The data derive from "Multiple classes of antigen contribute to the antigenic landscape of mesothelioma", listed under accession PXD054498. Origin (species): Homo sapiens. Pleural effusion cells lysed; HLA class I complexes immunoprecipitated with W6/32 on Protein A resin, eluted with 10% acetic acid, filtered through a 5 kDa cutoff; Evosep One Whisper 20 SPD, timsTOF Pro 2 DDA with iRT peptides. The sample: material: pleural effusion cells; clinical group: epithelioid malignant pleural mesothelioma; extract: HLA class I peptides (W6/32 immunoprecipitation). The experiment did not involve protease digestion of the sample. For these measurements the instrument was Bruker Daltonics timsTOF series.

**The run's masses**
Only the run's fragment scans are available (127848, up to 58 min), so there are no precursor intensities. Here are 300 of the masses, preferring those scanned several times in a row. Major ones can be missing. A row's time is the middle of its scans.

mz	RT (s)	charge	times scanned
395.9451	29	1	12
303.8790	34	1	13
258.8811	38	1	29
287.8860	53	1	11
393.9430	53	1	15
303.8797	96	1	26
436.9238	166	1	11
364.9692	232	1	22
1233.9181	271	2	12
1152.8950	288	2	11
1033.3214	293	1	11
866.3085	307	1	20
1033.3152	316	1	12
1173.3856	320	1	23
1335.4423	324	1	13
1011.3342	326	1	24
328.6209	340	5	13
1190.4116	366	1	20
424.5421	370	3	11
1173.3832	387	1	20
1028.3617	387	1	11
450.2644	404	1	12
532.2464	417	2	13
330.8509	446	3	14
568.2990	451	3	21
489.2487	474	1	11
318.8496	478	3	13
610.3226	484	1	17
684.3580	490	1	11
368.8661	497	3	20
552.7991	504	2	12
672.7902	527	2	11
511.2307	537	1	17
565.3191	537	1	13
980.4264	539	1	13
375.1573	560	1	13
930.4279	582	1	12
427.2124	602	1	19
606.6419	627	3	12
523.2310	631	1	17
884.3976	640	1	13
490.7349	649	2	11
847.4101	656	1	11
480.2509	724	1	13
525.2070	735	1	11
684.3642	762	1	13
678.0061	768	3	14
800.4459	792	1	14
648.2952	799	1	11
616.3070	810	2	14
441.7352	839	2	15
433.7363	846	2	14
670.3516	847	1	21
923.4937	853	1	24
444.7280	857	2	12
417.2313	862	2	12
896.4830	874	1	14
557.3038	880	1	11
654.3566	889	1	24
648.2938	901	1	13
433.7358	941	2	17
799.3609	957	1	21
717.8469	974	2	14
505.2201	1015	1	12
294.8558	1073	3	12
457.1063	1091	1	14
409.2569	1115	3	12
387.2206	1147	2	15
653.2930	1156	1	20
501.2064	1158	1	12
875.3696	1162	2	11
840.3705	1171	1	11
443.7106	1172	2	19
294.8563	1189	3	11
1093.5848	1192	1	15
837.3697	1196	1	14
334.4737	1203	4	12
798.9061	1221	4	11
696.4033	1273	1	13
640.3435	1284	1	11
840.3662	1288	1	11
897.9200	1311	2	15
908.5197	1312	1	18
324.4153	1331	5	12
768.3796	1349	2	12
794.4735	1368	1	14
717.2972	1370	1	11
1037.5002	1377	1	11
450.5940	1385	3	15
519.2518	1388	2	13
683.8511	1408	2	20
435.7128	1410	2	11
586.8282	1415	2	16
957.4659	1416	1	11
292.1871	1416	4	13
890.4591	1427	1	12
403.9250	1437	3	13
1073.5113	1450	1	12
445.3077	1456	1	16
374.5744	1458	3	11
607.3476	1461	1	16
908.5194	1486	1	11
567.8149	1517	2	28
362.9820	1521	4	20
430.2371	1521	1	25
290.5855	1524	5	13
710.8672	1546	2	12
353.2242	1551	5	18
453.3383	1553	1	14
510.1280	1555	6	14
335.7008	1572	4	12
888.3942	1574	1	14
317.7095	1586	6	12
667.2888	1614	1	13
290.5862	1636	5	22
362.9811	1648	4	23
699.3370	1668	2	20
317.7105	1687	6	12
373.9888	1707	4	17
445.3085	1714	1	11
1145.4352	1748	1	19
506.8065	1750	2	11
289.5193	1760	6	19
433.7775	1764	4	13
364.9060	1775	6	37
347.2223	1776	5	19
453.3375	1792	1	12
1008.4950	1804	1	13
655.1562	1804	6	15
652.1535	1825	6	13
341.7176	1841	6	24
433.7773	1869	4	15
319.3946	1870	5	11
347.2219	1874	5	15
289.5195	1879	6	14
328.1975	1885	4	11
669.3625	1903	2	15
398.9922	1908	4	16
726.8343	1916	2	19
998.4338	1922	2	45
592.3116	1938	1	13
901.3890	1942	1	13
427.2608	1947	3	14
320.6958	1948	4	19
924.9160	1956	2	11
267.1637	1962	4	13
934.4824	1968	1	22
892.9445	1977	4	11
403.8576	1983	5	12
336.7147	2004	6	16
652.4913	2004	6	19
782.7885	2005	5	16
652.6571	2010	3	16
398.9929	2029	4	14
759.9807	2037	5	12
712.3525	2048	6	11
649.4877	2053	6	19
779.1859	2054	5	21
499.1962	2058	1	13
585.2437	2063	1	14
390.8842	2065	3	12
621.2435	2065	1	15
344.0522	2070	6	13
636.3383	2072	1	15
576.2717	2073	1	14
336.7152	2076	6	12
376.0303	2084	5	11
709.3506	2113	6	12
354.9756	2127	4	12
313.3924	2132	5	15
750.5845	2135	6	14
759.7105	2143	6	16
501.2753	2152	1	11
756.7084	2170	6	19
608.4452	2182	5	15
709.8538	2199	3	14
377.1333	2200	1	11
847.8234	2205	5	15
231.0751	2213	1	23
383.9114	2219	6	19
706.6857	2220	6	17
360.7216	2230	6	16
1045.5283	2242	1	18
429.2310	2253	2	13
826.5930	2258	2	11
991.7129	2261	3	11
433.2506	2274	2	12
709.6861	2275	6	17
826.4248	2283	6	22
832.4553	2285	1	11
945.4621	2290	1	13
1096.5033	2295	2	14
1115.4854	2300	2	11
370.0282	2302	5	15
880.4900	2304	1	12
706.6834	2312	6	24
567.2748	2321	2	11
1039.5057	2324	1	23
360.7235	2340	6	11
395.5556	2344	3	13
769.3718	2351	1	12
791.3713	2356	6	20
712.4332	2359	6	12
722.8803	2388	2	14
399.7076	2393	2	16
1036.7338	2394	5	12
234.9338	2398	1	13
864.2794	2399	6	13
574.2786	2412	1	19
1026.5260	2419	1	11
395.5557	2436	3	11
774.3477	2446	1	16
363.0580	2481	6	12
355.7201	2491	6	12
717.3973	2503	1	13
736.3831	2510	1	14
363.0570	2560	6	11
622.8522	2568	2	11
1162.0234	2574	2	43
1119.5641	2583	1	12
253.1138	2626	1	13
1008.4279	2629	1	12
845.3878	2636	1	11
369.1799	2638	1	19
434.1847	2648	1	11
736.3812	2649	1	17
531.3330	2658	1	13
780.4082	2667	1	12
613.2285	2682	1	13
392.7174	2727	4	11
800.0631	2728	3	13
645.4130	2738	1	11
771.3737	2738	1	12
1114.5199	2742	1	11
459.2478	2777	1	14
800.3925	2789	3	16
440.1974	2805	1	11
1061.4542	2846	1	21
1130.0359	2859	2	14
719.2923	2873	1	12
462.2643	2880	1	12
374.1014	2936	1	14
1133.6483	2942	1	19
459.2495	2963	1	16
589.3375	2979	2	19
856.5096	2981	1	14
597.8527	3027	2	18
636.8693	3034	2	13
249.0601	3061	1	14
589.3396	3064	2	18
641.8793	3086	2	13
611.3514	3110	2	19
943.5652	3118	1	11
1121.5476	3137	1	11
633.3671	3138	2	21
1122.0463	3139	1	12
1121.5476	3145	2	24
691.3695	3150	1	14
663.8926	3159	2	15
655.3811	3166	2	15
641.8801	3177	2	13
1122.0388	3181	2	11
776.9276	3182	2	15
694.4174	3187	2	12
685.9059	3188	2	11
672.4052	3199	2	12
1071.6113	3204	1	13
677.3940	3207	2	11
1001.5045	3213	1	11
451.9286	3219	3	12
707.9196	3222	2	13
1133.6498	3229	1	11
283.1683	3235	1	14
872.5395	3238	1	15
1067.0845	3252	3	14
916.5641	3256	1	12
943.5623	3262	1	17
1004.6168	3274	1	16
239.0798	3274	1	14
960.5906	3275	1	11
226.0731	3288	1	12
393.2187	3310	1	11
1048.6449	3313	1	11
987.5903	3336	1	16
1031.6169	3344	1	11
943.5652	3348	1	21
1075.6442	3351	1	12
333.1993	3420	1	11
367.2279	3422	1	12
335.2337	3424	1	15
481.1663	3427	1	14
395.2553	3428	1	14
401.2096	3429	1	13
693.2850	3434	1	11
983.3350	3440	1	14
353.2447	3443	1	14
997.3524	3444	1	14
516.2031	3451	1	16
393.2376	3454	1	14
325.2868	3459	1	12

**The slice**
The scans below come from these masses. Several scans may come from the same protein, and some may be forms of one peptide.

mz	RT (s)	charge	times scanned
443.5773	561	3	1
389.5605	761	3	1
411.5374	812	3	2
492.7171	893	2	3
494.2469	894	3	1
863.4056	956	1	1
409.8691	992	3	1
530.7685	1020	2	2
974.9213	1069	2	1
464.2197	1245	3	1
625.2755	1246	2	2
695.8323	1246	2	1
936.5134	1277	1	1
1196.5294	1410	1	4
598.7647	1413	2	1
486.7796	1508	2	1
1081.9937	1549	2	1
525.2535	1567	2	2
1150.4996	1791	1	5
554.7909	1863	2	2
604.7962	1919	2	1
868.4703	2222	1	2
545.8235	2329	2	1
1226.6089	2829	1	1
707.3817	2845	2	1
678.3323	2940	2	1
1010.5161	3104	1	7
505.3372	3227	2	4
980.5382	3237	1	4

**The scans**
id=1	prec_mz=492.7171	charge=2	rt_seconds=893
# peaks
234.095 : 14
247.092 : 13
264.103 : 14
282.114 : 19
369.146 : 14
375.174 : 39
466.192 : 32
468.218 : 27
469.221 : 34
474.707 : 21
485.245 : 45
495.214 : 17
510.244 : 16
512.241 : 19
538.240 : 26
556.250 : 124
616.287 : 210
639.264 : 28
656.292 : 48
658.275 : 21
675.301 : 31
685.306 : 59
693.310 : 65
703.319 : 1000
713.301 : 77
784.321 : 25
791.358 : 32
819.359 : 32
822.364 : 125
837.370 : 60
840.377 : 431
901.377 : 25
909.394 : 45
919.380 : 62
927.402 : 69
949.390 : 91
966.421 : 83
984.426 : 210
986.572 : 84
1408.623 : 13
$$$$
Fragment assignments: y3 (485.245), y4 (616.287), y5 (703.319), y6 (840.377), y7 (927.402), b3 (282.114), b4 (369.146), b6 (656.292), b7 (819.359), y3-NH3 (468.218), y5-H2O (685.306), y6-H2O (822.364), y7-H2O (909.394), b3-H2O (264.103), b6-NH3 (639.264), a7 (791.358), prec (984.426), int(SMR) (375.174), int(HSMR) (512.241), int(SMRY) (538.240)
Likeliest peptide: GSHSMRYF [0.99]
Source protein: HLA class I histocompatibility antigen, A alpha chain (HLA-A, P04439) (or a close relative)

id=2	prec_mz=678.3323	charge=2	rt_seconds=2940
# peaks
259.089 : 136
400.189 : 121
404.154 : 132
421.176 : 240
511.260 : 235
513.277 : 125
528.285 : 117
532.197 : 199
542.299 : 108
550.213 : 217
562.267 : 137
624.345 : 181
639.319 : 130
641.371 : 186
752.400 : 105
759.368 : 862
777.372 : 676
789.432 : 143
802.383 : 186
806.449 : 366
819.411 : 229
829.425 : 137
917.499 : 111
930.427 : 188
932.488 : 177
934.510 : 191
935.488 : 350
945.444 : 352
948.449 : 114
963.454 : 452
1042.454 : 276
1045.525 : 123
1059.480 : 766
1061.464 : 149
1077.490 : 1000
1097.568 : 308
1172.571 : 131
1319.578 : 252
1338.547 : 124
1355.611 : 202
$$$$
Fragment assignments: y6 (806.449), y7 (934.510), y8 (1097.568), b2 (259.089), b4 (550.213), b6 (777.372), b7 (963.454), b8 (1077.490), y4-NH3 (562.267), y6-NH3 (789.432), b4-H2O (532.197), b6-H2O (759.368), b7-H2O (945.444), b8-H2O (1059.480), b9-H2O (1172.571), int(VWN) (400.189), int(VWNL) (513.277), int(KVWN) (528.285), int(QKVW) (542.299)
Likeliest peptide: EEYQKVWNLF [0.99]
Source protein: Protein mono-ADP-ribosyltransferase PARP12 (PARP12, Q9H0J9)

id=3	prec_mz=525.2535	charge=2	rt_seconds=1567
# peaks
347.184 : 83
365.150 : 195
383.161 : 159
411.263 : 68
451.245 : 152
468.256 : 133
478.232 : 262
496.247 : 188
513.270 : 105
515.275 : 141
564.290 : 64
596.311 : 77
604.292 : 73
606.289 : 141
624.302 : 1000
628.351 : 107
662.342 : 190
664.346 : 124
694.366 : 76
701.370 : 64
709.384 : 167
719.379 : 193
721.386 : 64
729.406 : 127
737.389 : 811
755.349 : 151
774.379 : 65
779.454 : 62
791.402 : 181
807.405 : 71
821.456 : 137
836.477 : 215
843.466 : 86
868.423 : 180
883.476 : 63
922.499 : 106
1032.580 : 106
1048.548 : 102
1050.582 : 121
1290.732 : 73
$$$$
Fragment assignments: b4 (383.161), b5 (496.247), b6 (624.302), b7 (737.389), b8 (868.423), b4-H2O (365.150), b5-H2O (478.232), b6-H2O (606.289), b7-H2O (719.379), a5 (468.256), a6 (596.311), a7 (709.384)
Likeliest peptide: GSHTIQIMY [0.99]
Source protein: HLA class I histocompatibility antigen, A alpha chain (HLA-A, P04439)

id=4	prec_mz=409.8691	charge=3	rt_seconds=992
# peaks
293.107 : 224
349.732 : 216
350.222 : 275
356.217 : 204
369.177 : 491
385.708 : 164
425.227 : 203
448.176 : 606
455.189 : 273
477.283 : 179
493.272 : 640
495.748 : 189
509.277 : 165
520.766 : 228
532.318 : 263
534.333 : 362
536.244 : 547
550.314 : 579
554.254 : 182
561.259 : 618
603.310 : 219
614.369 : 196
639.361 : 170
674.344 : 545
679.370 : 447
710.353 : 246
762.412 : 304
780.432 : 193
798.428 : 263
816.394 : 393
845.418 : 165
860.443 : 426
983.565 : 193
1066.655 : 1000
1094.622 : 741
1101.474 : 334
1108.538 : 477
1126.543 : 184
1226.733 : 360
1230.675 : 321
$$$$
Fragment assignments: y3 (448.176), y4 (561.259), y5 (674.344), y7 (860.443), y9 (1126.543), b4 (455.189), b5 (554.254), b7 (780.432), y2-H2O (293.107), y9-H2O (1108.538), b5-H2O (536.244), b7-H2O (762.412), int(LIHE) (493.272)
Likeliest peptide: TEHSVLIHEY [0.99]
Source protein: Eukaryotic translation initiation factor 3 subunit F (EIF3F, O00303)

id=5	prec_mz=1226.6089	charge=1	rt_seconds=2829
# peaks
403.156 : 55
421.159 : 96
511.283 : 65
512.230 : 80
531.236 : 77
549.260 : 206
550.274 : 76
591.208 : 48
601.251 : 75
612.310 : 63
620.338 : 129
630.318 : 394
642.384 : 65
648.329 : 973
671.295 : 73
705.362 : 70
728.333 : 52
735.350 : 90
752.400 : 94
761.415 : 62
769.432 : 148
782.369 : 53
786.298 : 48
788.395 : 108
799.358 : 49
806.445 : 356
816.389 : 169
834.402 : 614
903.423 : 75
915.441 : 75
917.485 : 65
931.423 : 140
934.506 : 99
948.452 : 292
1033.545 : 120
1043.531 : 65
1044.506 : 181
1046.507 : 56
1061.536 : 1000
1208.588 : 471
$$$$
Relative to scan 2, the neutral mass is about 129.05 Da lighter. The peaks in common include scan 2's y6 and y7. Shifted by that mass: that scan's b4 to 421.159 (b3 here), b6 to 648.329 (b5 here), b7 to 834.402 (b6 here), b8 to 948.452 (b7 here).
Fragment assignments: y6 (806.445), y7 (934.506), b3 (421.159), b4 (549.260), b5 (648.329), b6 (834.402), b7 (948.452), b8 (1061.536), y7-NH3 (917.485), b5-H2O (630.318), b6-H2O (816.389), b7-NH3 (931.423), b8-H2O (1043.531), b8-NH3 (1044.506), a5 (620.338), a8 (1033.545), prec-H2O (1208.588)
Likeliest peptide: EYQKVWNLF [0.99]
Source protein: Protein mono-ADP-ribosyltransferase PARP12 (PARP12, Q9H0J9)

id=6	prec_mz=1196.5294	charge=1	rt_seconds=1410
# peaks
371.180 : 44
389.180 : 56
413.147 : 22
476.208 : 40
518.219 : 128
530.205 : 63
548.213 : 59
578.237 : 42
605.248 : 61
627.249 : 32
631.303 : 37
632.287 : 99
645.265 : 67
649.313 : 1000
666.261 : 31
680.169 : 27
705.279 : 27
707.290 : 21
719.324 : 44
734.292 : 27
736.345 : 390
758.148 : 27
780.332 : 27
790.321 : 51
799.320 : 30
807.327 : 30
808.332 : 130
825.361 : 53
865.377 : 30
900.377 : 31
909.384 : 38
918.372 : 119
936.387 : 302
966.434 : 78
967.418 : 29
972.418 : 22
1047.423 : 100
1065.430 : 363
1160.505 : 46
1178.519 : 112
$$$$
Fragment assignments: y5 (649.313), y6 (736.345), y7 (865.377), y8 (966.434), b5 (548.213), b6 (645.265), b7 (808.332), b8 (936.387), b9 (1065.430), y5-H2O (631.303), y5-NH3 (632.287), y6-NH3 (719.324), b5-H2O (530.205), b6-H2O (627.249), b7-H2O (790.321), b8-H2O (918.372), b9-H2O (1047.423), a7 (780.332), prec-H2O (1178.519), int(PYQ) (389.180), int(SPYQ) (476.208), int(PYQE) (518.219)
Likeliest peptide: TETESPYQEL [0.99]
Source protein: TYRO protein tyrosine kinase-binding protein (TYROBP, O43914)

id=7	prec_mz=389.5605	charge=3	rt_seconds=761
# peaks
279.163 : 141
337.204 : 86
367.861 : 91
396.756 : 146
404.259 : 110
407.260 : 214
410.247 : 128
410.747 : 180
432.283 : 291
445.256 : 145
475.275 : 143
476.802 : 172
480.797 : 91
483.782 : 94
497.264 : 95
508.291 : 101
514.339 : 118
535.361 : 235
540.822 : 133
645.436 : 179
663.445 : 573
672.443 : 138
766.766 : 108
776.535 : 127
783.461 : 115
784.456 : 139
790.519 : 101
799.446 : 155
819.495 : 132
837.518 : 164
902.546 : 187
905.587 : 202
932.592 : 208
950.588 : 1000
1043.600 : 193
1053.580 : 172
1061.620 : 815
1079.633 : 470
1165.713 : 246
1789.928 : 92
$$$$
Fragment assignments: y2 (279.163), y3 (407.260), y4 (535.361), y5 (663.445), y6 (776.535), y7 2+ (432.283), y8 (950.588), y9 (1079.633), y8-H2O (932.592), y9-H2O (1061.620), int(KKF) (404.259)
Likeliest peptide: SESSIKKKFL [0.99]
Source protein: Histone-lysine N-methyltransferase EHMT1 (EHMT1, Q9H9B1)

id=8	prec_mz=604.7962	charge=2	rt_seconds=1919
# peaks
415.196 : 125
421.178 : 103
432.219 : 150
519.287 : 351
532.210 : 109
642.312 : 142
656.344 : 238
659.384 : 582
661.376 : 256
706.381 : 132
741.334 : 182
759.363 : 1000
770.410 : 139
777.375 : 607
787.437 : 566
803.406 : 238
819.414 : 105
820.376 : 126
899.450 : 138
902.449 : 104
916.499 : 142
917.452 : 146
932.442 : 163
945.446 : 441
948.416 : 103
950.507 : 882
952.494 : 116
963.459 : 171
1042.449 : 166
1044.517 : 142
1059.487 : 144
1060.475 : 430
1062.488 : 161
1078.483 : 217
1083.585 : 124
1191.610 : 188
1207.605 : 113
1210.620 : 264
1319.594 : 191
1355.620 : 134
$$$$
Relative to scan 2, the neutral mass is about 147.07 Da lighter. Shared peaks include that scan's b6 and b7. Moved by the same mass: that scan's y6 to 659.384 (y5 here), y7 to 787.437 (y6 here), y8 to 950.507 (y7 here).
Fragment assignments: y3 (432.219), y5 (659.384), y6 (787.437), y7 (950.507), b6 (777.375), b7 (963.459), y3-NH3 (415.196), y6-NH3 (770.410), b4-H2O (532.210), b6-H2O (759.363), b7-H2O (945.446), b8-H2O (1059.487), b8-NH3 (1060.475), int(YQKV) (519.287)
Likeliest peptide: EEYQKVWNL [0.99]
Source protein: Protein mono-ADP-ribosyltransferase PARP12 (PARP12, Q9H0J9)

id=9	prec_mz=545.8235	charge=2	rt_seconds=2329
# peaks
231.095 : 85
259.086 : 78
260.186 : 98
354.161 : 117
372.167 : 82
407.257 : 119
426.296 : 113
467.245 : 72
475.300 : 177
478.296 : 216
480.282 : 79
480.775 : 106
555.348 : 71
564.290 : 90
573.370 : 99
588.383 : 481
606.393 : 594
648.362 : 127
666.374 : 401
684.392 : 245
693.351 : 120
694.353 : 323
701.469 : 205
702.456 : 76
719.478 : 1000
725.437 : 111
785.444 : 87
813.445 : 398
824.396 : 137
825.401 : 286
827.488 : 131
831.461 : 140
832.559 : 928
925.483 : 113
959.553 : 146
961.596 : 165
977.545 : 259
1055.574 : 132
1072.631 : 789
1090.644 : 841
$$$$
Fragment assignments: y2 (260.186), y3 (407.257), y4 (478.296), y5 (606.393), y6 (719.478), y7 (832.559), y8 (961.596), b2 (259.086), b3 (372.167), b6 (684.392), b7 (831.461), b8 (959.553), b8 2+ (480.282), y6-NH3 (702.456), b3-H2O (354.161), b4-H2O (467.245), b6-H2O (666.374), b7-H2O (813.445), a2 (231.095), prec (1090.644), int(KAFK) (475.300)
Likeliest peptide: EEILKAFKL [0.99]
Source protein: Centrin-3 (CETN3, O15182) (or a close relative)

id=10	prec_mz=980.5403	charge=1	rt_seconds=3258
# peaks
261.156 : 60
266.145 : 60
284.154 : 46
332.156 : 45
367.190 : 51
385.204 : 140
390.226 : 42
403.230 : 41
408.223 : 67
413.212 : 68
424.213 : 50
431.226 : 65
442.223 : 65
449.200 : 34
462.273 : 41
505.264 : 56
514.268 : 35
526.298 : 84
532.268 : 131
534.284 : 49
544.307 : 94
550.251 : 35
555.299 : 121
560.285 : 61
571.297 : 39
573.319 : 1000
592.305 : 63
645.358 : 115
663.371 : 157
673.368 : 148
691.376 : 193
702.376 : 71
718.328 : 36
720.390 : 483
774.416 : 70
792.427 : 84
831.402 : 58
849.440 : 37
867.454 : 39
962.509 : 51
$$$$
Fragment assignments: y6 (573.319), y7 (720.390), y8 (867.454), b2 (261.156), b3 (408.223), b5 (592.305), b6 (691.376), b7 (792.427), b8 (849.440), y6-H2O (555.299), y7-H2O (702.376), b6-H2O (673.368), b7-H2O (774.416), a6 (663.371), prec-H2O (962.509), int(PSV-H2O) (266.145), int(PSV) (284.154), int(FPS) (332.156), int(PSVT) (385.204), int(FPSV) (431.226), int(PSVTG) (442.223)
Likeliest peptide: IFFPSVTGI [0.99]
Source protein: Solute carrier family 12 member 6 (SLC12A6, Q9UHW9) (or a close relative)

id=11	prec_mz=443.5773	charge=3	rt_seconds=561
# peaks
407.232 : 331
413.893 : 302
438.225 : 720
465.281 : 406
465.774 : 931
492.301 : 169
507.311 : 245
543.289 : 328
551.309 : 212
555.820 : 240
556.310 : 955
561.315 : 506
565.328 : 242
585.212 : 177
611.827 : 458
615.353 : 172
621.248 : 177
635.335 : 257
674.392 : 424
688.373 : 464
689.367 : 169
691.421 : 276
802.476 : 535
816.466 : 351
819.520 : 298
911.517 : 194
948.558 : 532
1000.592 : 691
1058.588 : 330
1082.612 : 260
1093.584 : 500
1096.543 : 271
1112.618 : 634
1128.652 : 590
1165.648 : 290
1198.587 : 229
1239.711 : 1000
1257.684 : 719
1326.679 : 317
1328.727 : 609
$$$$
Fragment assignments: y3 (438.225), y4 (551.309), y5 (688.373), y6 (816.466), y7 2+ (465.281), y8 (1000.592), y9 (1128.652), y10 (1257.684), y8-NH3 2+ (492.301), y9-NH3 2+ (556.310), y10-H2O (1239.711), b10-H2O 2+ (565.328), prec (1328.727), y5 isotope (689.367)
Likeliest peptide: AEQALKHLKQY [0.50]; else AEQAIKHLKQY [0.50]
These differ only by I and L, which have the same mass.
Source protein: eIF5-mimic protein 2 (BZW1, Q7L1Q6) (or a close relative)

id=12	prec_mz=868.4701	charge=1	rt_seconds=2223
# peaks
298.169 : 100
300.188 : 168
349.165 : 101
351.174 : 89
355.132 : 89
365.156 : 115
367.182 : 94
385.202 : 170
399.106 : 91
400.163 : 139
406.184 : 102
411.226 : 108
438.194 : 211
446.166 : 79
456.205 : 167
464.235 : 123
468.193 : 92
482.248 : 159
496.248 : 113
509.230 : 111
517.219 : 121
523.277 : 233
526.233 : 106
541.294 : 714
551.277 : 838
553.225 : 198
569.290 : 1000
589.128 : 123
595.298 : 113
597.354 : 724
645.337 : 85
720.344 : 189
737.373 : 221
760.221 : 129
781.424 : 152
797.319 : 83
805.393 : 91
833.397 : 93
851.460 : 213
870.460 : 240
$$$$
Fragment assignments: y3 (300.188), y6 (597.354), y8 (781.424), b5 (456.205), b6 (569.290), b8 (737.373), b5-H2O (438.194), b6-H2O (551.277), a6 (541.294), int(PSL) (298.169), int(SPSL) (385.202), int(PSPSL) (482.248)
Likeliest peptide: SPSPSLPAL [0.95]
Source protein: Period circadian protein homolog 1 (PER1, O15534)

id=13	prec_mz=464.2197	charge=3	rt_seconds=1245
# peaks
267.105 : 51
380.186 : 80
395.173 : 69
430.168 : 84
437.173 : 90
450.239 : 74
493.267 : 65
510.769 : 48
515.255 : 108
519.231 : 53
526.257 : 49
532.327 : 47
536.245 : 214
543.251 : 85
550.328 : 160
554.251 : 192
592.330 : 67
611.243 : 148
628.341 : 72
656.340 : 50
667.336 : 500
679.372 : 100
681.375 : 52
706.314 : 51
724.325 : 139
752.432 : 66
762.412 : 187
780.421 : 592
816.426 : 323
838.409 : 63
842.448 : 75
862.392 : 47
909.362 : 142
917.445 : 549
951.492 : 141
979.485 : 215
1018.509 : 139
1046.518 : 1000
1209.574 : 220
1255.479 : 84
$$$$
Against scan 4, this peptide measures about 163.05 Da heavier. Recurring here: that scan's b5 and b7. Shifted by that mass: that scan's y3 to 611.243 (y4 here), y4 to 724.325 (y5 here).
Fragment assignments: y4 (611.243), y5 (724.325), b5 (554.251), b6 (667.336), b7 (780.421), b9 (1046.518), b10 (1209.574), y5-H2O (706.314), b4-H2O (437.173), b5-H2O (536.245), b7-H2O (762.412), b8-H2O 2+ (450.239), a5 (526.257), a7 (752.432), int(EH) (267.105), int(IHE) (380.186), int(HEY) (430.168), int(LIHE) (493.267), int(IHEY) (543.251)
Likeliest peptide: TEHSVLIHEYY [0.99]
Source protein: Eukaryotic translation initiation factor 3 subunit F (EIF3F, O00303)

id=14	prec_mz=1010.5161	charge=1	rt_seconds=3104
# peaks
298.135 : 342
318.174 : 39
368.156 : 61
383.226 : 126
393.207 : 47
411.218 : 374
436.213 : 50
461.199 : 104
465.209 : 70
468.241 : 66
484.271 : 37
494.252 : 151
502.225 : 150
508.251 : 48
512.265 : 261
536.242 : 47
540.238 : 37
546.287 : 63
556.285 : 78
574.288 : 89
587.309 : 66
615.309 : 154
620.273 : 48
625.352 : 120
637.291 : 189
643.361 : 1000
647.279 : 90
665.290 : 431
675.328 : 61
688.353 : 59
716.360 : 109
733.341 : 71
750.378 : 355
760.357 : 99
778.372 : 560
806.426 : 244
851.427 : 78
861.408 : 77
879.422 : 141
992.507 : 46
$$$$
Fragment assignments: y6 (643.361), y7 (806.426), b3 (368.156), b4 (465.209), b5 (536.242), b6 (665.290), b7 (778.372), b8 (879.422), y6-H2O (625.352), b6-H2O (647.279), b7-H2O (760.357), b8-H2O (861.408), a5 (508.251), a6 (637.291), a7 (750.378), a8 (851.427), prec-H2O (992.507), int(PAE) (298.135), int(PAEI) (411.218), int(YPAE) (461.199), int(PAEIT) (512.265)
Likeliest peptide: GFYPAEITL [0.99]
Source protein: HLA class I histocompatibility antigen, A alpha chain (HLA-A, P04439) (or a close relative)

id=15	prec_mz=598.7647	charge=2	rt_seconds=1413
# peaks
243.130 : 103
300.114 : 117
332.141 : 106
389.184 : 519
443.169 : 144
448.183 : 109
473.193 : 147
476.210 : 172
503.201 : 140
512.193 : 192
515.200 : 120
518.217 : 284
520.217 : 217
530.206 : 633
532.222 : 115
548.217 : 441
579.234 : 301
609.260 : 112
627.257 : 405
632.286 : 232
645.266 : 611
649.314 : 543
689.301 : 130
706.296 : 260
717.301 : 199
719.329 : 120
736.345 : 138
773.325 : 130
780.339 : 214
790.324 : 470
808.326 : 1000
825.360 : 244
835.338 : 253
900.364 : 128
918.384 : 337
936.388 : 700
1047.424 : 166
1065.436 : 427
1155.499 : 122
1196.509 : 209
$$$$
Same neutral mass as scan 6, in a different charge state and at about the same time. Shared peaks include that scan's b5, b6, b7, b8, b9, y5 and y6.
Fragment assignments: y5 (649.314), y6 (736.345), b3 (332.141), b5 (548.217), b6 (645.266), b7 (808.326), b8 (936.388), b9 (1065.436), y2-H2O (243.130), y5-NH3 (632.286), y6-NH3 (719.329), b4-H2O (443.169), b5-H2O (530.206), b6-H2O (627.257), b7-H2O (790.324), b8-H2O (918.384), b9-H2O (1047.424), a5 (520.217), a7 (780.339), prec (1196.509), int(PYQ) (389.184), int(SPYQ) (476.210), int(PYQE) (518.217)
Likeliest peptide: TETESPYQEL [0.99]
Source protein: TYRO protein tyrosine kinase-binding protein (TYROBP, O43914)

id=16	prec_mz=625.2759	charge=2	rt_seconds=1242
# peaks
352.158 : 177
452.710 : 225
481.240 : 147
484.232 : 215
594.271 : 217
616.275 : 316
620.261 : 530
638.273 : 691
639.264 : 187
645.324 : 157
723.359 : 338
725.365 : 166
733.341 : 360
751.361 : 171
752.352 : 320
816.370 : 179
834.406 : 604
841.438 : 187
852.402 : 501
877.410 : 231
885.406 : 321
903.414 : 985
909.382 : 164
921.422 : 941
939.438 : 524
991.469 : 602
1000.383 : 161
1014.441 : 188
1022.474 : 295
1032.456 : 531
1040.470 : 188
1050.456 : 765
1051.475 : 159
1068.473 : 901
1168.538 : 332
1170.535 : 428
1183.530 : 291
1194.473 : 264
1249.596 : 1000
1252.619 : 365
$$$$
Fragment assignments: y8 (991.469), b5 (638.273), b6 (751.361), b7 (852.402), b8 (939.438), b9 (1068.473), y5-H2O (594.271), b5-H2O (620.261), b6-H2O (733.341), b7-H2O (834.406), b8-H2O (921.422), b9-H2O (1050.456), a6 (723.359), a9 (1040.470), prec-H2O 2+ (616.275), int(EHIT) (481.240), b9-H2O isotope (1051.475)
Likeliest peptide: EELEHITSEY [0.99]
Source protein: Period circadian protein homolog 1 (PER1, O15534)

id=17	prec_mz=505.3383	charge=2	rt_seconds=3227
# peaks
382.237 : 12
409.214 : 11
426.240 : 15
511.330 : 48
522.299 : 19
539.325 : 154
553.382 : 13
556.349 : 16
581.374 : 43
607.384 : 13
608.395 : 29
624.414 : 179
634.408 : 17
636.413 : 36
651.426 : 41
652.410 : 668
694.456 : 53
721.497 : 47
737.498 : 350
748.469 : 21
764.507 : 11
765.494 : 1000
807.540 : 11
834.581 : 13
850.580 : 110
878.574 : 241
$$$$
Fragment assignments: b4 (426.240), b5 (539.325), b6 (652.410), b7 (765.494), b8 (878.574), b4-NH3 (409.214), b5-NH3 (522.299), b6-H2O (634.408), b7-NH3 (748.469), a5 (511.330), a6 (624.414), a7 (737.498), a8 (850.580), int(PRTLL) (581.374), int(PRTLLL) (694.456)
Likeliest peptide: APRTLLLLL [0.90]
Source protein: HLA class I histocompatibility antigen, A alpha chain (HLA-A, P04439) (or a close relative)

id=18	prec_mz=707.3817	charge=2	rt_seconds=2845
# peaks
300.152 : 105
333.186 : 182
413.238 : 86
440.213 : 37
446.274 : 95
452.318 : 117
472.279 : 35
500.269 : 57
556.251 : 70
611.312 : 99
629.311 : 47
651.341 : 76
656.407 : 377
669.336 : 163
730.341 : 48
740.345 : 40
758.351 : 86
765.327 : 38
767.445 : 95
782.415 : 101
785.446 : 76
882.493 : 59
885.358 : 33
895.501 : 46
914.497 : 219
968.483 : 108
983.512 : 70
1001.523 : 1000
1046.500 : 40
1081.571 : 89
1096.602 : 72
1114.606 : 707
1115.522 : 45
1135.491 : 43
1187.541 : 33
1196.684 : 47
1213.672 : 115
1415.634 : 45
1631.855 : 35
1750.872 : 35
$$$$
Fragment assignments: y2 (333.186), y3 (446.274), y5 (656.407), y6 (785.446), y7 (914.497), y8 (1001.523), y9 (1114.606), y10 (1213.672), b3 (300.152), b4 (413.238), b5 (500.269), b6 (629.311), b7 (758.351), b9 (968.483), b10 (1081.571), y6-H2O (767.445), y8-H2O (983.512), y9-H2O (1096.602), b7-H2O (740.345), a5 (472.279), int(PILK) (452.318)
Likeliest peptide: AEVLSEEPILKW [0.99]
Source protein: eIF5-mimic protein 2 (BZW1, Q7L1Q6)

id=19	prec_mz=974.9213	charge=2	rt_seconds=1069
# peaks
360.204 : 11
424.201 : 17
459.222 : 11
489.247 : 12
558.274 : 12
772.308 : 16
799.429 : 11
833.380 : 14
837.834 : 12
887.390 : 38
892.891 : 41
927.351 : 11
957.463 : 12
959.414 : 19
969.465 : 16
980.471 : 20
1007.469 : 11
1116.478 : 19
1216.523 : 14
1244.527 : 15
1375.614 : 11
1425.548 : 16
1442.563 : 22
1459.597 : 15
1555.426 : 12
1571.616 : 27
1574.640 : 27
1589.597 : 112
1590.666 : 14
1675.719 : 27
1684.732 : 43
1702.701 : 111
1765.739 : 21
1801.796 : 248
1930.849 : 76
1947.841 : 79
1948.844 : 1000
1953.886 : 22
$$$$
Fragment assignments: y3 (360.204), y4 (489.247), y7 (833.380), b6 (772.308), b7 (887.390), b9 (1116.478), b10 (1244.527), b13 (1589.597), b14 (1702.701), b15 (1801.796), b12-H2O (1442.563), b13-H2O (1571.616), b14-H2O (1684.732), b15-NH3 2+ (892.891), a10 (1216.523), prec (1948.844)
Likeliest peptide: WQRDGEDQTQDTELVE [0.99]
Source protein: HLA class I histocompatibility antigen, A alpha chain (HLA-A, P04439) (or a close relative)

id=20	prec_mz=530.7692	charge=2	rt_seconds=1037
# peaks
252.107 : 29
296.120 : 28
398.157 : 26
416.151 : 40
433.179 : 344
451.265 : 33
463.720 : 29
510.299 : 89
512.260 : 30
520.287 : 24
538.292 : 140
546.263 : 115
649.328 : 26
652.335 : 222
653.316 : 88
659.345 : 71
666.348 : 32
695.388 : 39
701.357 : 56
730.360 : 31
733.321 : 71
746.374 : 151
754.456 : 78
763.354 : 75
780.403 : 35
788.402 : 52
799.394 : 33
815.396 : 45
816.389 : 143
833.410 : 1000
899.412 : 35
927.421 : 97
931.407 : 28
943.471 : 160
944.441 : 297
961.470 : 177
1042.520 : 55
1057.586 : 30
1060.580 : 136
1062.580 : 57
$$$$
Fragment assignments: y2 (296.120), y3 (433.179), y4 (546.263), y5 (659.345), y6 (746.374), y7 (833.410), y8 (961.470), y3-NH3 (416.151), y7-H2O (815.396), y7-NH3 (816.389), y8-H2O (943.471), y8-NH3 (944.441), int(HN) (252.107), int(SLIH) (451.265)
Likeliest peptide: VQSSLIHNY [0.99]
Source protein: Otoferlin (OTOF, Q9HC10)

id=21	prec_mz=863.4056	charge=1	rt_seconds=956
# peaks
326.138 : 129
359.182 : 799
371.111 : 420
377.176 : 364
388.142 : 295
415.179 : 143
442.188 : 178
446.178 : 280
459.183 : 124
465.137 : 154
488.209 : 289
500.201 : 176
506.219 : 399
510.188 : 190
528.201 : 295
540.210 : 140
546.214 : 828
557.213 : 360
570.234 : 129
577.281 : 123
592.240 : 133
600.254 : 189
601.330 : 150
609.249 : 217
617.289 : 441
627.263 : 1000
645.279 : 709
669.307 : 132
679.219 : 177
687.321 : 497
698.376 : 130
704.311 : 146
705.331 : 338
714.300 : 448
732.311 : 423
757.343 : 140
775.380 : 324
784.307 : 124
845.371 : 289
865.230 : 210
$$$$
Fragment assignments: y6 (577.281), y7 (705.331), b6 (546.214), b7 (645.279), b8 (732.311), y7-H2O (687.321), b4-H2O (326.138), b6-H2O (528.201), b7-H2O (627.263), b8-H2O (714.300), a7 (617.289), a8 (704.311), int(QGSD) (388.142)
Likeliest peptide: SAQGSDVSL [0.99]
Source protein: HLA class I histocompatibility antigen, A alpha chain (HLA-A, P04439) (or a close relative)

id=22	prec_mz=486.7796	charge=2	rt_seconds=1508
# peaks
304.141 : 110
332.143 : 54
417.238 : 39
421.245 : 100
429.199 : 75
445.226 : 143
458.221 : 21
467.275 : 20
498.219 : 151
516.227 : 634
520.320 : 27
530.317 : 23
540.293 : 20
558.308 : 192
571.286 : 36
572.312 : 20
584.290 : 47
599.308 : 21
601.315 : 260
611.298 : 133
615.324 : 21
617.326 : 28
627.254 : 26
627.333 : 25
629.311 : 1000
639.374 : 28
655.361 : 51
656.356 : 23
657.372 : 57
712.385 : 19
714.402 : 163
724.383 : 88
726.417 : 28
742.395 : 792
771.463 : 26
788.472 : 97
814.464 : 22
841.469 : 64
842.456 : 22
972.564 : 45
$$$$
Fragment assignments: y7 (788.472), b5 (516.227), b6 (629.311), b7 (742.395), b8 (841.469), b3-H2O (304.141), b5-H2O (498.219), b6-H2O (611.298), b7-H2O (724.383), a6 (601.315), a7 (714.402), prec (972.564), int(HGH) (332.143), int(PHGH) (429.199), int(HGHI) (445.226), int(PHGHIL) (655.361), int(PHGHIL) isotope (656.356)
Likeliest peptide: SPHGHILVL [0.99]
Source protein: Eukaryotic translation initiation factor 2A (EIF2A, Q9BY44)

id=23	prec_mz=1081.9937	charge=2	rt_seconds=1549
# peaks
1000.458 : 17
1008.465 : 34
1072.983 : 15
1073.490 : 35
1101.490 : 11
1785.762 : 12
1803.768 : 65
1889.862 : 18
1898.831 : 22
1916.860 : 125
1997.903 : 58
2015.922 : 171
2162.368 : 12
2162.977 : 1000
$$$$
Against scan 19, this peptide measures about 214.14 Da heavier. Shifted by that mass: that scan's b13 to 1803.768 (b15 here), b14 to 1916.860 (b16 here), b15 to 2015.922 (b17 here).
Fragment assignments: b9 (1101.490), b15 (1803.768), b16 (1916.860), b17 (2015.922), b17 2+ (1008.465), b15-H2O (1785.762), b16-H2O (1898.831), b17-H2O (1997.903), a9 (1073.490), prec-H2O 2+ (1072.983), prec (2162.977)
Likeliest peptide: LTWQRDGEDQTQDTELVE [0.60]; else other [0.40]
Source protein: HLA class I histocompatibility antigen, A alpha chain (HLA-A, P04439) (or a close relative), if the peptide is right

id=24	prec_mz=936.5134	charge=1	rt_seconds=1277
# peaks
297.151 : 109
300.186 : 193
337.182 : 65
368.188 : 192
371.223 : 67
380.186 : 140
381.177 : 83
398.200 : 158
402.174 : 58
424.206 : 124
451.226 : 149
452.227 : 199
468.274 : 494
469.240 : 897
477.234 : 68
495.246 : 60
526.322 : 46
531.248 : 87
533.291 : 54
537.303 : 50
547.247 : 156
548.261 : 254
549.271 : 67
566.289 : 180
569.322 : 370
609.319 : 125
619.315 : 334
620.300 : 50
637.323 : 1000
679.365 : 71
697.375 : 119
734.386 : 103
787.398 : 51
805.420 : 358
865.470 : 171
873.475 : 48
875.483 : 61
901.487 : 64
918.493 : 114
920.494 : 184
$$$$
Fragment assignments: y3 (300.186), y4 (371.223), y5 (468.274), y6 (569.322), y7 (697.375), y9 (865.470), b4 (368.188), b5 (469.240), b6 (566.289), b7 (637.323), b8 (734.386), b9 (805.420), y7-H2O (679.365), b5-H2O (451.226), b6-H2O (548.261), b6-NH3 (549.271), b7-H2O (619.315), b7-NH3 (620.300), b9-H2O (787.398), a7 (609.319), prec-H2O (918.493), int(PAQ) (297.151), int(PAPA) (337.182), int(PAQT) (398.200), int(PAQTP) (495.246)
Likeliest peptide: APAQTPAPAL [0.99]
Source protein: Eukaryotic translation initiation factor 3 subunit F (EIF3F, O00303)

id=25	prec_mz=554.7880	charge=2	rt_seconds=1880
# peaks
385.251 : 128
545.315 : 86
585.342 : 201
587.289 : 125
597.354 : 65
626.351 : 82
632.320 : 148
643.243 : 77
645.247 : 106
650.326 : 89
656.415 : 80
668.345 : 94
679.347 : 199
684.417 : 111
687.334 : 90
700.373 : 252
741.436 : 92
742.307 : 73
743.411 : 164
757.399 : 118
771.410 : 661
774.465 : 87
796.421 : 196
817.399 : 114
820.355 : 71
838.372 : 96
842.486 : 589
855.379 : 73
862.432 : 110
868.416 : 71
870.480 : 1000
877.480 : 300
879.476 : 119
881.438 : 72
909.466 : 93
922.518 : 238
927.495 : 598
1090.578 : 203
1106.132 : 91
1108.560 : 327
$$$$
Fragment assignments: y8 (922.518), b5 (587.289), b6 (700.373), b7 (771.410), b8 (870.480), b9 (927.495), a7 (743.411), a8 (842.486), prec (1108.560), int(PRFIA) (585.342), int(PRFIAV) (684.417)
Likeliest peptide: GEPRFIAVGY [0.99]
Source protein: HLA class I histocompatibility antigen, A alpha chain (HLA-A, P04439)

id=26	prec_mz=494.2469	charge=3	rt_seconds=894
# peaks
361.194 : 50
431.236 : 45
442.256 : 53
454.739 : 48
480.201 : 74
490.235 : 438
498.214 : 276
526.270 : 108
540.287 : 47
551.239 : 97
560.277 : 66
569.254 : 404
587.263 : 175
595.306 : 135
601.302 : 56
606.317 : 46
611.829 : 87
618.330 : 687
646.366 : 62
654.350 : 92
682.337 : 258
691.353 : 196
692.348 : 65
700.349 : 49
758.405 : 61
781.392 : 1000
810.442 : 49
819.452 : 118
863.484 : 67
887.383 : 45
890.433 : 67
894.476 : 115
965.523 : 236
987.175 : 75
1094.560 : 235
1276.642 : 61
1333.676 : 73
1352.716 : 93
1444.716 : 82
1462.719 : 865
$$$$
Fragment assignments: y2 (361.194), y3 (490.235), y4 (618.330), y5 (781.392), y6 (894.476), y7 (965.523), y8 (1094.560), y9 2+ (611.829), b5 (587.263), b6 (700.349), b10 (1276.642), y4-NH3 (601.302), y10-H2O (1333.676), b4-H2O (498.214), b5-H2O (569.254), b6-H2O (682.337), int(KEAI) (442.256)
Likeliest peptide: EEKEAIYKERW [0.99]
Source protein: ATP-dependent DNA/RNA helicase DHX36 (DHX36, Q9H2U1)

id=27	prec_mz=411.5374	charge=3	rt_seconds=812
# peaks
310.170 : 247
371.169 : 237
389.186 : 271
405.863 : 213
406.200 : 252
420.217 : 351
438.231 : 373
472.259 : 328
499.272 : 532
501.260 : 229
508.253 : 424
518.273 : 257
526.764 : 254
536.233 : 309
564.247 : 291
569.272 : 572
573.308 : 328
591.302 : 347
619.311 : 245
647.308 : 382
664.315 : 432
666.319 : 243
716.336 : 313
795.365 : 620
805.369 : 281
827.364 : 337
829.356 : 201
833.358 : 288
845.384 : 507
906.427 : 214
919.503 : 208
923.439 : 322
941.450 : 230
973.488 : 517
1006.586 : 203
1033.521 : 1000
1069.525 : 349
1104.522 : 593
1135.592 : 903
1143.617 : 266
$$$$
Fragment assignments: y2 (310.170), y3 (438.231), y4 (569.272), y5 (716.336), y6 (845.384), y7 (973.488), y8 (1104.522), b6 (795.365), b7 (923.439), y3-H2O (420.217), y6-H2O (827.364), b4-H2O (499.272), b5-NH3 (647.308), b6-H2O 2+ (389.186), b7-NH3 (906.427), b8-H2O (1033.521), prec-NH3 3+ (405.863), prec-NH3 3+ isotope (406.200)
Likeliest peptide: KMKEFMQKY [0.99]
Source protein: Calretinin (CALB2, P22676)

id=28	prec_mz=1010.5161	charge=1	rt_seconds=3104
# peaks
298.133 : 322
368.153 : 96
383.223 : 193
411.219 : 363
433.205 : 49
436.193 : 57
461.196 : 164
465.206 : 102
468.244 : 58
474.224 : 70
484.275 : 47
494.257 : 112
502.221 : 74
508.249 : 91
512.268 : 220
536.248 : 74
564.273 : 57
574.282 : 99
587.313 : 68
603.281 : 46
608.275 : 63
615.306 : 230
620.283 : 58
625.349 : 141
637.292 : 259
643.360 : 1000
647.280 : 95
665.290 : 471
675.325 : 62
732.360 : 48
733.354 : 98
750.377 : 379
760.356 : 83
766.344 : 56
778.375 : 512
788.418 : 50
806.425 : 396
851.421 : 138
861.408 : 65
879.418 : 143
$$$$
Same precursor as scan 14 and at about the same time. Shared peaks include that scan's b3, b4, b5, b6, b7, b8, y6 and y7.
Fragment assignments: y6 (643.360), y7 (806.425), b3 (368.153), b4 (465.206), b5 (536.248), b6 (665.290), b7 (778.375), b8 (879.418), y6-H2O (625.349), y7-H2O (788.418), b6-H2O (647.280), b7-H2O (760.356), b8-H2O (861.408), a5 (508.249), a6 (637.292), a7 (750.377), a8 (851.421), int(PAE) (298.133), int(PAEI) (411.219), int(YPAE) (461.196), int(PAEIT) (512.268)
Likeliest peptide: GFYPAEITL [0.99]
Source protein: HLA class I histocompatibility antigen, A alpha chain (HLA-A, P04439) (or a close relative)

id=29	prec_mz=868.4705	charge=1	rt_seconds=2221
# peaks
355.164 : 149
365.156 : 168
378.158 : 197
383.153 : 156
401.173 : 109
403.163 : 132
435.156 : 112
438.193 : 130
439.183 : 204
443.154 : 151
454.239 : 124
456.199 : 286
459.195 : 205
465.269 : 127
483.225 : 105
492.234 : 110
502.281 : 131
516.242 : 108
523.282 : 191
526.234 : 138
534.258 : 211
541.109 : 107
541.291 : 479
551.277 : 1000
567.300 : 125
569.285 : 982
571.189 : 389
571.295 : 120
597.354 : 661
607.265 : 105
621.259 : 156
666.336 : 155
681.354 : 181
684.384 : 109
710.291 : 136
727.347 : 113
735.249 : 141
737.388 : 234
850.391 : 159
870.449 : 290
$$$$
Same precursor as scan 12 and at about the same time. The peaks in common include that scan's b5, b6 and y6.
Fragment assignments: y6 (597.354), y7 (684.384), b5 (456.199), b6 (569.285), b7 (666.336), b5-H2O (438.193), b6-H2O (551.277), a6 (541.291)
Likeliest peptide: SPSPSLPAL [0.99]
Source protein: Period circadian protein homolog 1 (PER1, O15534)

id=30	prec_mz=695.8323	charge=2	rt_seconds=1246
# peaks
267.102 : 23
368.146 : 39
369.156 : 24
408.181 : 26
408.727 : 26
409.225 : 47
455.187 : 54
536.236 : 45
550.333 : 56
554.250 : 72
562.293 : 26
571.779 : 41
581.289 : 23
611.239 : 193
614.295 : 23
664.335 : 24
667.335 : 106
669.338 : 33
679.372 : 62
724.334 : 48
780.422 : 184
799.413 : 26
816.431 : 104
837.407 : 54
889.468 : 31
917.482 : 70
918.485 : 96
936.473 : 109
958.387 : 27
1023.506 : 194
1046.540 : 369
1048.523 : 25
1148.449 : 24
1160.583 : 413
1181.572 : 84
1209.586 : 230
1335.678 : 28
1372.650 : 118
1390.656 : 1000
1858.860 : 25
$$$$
Same neutral mass as scan 13, in a different charge state and at about the same time. Recurring here: that scan's b5, b6, b7, b9, b10, y4 and y5.
Fragment assignments: y4 (611.239), y5 (724.334), y6 (837.407), y7 (936.473), y8 (1023.506), y9 (1160.583), b3 (368.146), b4 (455.187), b5 (554.250), b6 (667.335), b7 (780.422), b8 (917.482), b9 (1046.540), b10 (1209.586), y7-H2O (918.485), y9-H2O 2+ (571.779), b5-H2O (536.236), a10 (1181.572), prec (1390.656), int(EH) (267.102)
Likeliest peptide: TEHSVLIHEYY [0.99]
Source protein: Eukaryotic translation initiation factor 3 subunit F (EIF3F, O00303)

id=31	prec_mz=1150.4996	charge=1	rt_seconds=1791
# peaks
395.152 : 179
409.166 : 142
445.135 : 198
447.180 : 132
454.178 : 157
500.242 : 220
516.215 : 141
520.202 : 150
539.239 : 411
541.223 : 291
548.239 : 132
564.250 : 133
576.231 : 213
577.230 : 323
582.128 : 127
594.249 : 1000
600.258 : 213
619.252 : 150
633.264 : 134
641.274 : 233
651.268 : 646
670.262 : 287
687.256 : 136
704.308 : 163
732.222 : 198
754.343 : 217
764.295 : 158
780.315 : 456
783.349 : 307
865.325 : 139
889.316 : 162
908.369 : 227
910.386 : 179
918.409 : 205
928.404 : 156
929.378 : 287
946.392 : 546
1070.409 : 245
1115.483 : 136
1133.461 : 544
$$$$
Fragment assignments: y4 (594.249), y5 (651.268), y6 (780.315), y7 (908.369), b4 (500.242), b7 (783.349), b8 (946.392), y4-H2O (576.231), y5-H2O (633.264), b5-H2O (539.239), b8-H2O (928.404), b8-NH3 (929.378), a8 (918.409), prec-NH3 (1133.461), int(GPEY) (447.180)
Likeliest peptide: IEQEGPEYW [0.99]
Source protein: HLA class I histocompatibility antigen, A alpha chain (HLA-A, P04439) (or a close relative)

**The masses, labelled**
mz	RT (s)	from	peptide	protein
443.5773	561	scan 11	AEQALKHLKQY (I or L uncertain)	BZW1 (or a close relative)
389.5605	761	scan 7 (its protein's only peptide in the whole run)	SESSIKKKFL	EHMT1 (rests on one peptide)
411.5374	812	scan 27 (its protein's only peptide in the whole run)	KMKEFMQKY	CALB2 (rests on one peptide)
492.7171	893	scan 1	GSHSMRYF	HLA-A (or a close relative)
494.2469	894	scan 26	EEKEAIYKERW	DHX36
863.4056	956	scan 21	SAQGSDVSL	HLA-A (or a close relative)
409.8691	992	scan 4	TEHSVLIHEY	EIF3F
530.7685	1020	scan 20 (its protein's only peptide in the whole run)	VQSSLIHNY	OTOF (rests on one peptide)
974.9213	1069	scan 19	WQRDGEDQTQDTELVE	HLA-A (or a close relative)
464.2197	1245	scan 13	TEHSVLIHEYY	EIF3F
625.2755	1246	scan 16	EELEHITSEY	PER1
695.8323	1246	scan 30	TEHSVLIHEYY	EIF3F
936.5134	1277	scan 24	APAQTPAPAL	EIF3F
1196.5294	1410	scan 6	TETESPYQEL	TYROBP
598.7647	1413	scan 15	TETESPYQEL	TYROBP
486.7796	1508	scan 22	SPHGHILVL	EIF2A
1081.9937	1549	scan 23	LTWQRDGEDQTQDTELVE (uncertain)	HLA-A (or a close relative), if the peptide is right
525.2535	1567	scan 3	GSHTIQIMY	HLA-A
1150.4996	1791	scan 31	IEQEGPEYW	HLA-A (or a close relative)
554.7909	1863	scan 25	GEPRFIAVGY	HLA-A
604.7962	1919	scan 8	EEYQKVWNL	PARP12
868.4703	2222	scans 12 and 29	SPSPSLPAL	PER1
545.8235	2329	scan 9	EEILKAFKL	CETN3 (or a close relative)
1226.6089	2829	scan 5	EYQKVWNLF	PARP12
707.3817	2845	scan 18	AEVLSEEPILKW	BZW1
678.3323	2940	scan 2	EEYQKVWNLF	PARP12
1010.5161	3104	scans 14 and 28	GFYPAEITL	HLA-A (or a close relative)
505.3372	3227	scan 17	APRTLLLLL	HLA-A (or a close relative)
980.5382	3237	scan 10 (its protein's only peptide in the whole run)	IFFPSVTGI	SLC12A6 (or a close relative) (rests on one peptide)

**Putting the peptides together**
- Scans 1, 3, 14, 17, 19, 21, 25, 28 and 31: 8 peptides of HLA class I histocompatibility antigen, A alpha chain (HLA-A, P04439). These scans cover residues 5-13, 25-32, 42-51, 76-84, 115-123, 231-239, 241-256 and 352-360 of its 365 residues. 6 of the peptides could also come from a close relative. Scan 23 may belong here too.
- Scans 2, 5 and 8: 3 peptides of Protein mono-ADP-ribosyltransferase PARP12 (PARP12, Q9H0J9). These scans cover residues 508-517 of its 701 residues.
- Scans 4, 13, 24 and 30: 3 peptides of Eukaryotic translation initiation factor 3 subunit F (EIF3F, O00303). These scans cover residues 68-77 and 180-190 of its 357 residues.
- Scans 11 and 18: 2 peptides of eIF5-mimic protein 2 (BZW1, Q7L1Q6). These scans cover residues 314-324 and 369-380 of its 419 residues. 1 of the peptides could also come from a close relative.
- Scans 12, 16 and 29: 2 peptides of Period circadian protein homolog 1 (PER1, O15534). These scans cover residues 203-212 and 953-961 of its 1290 residues.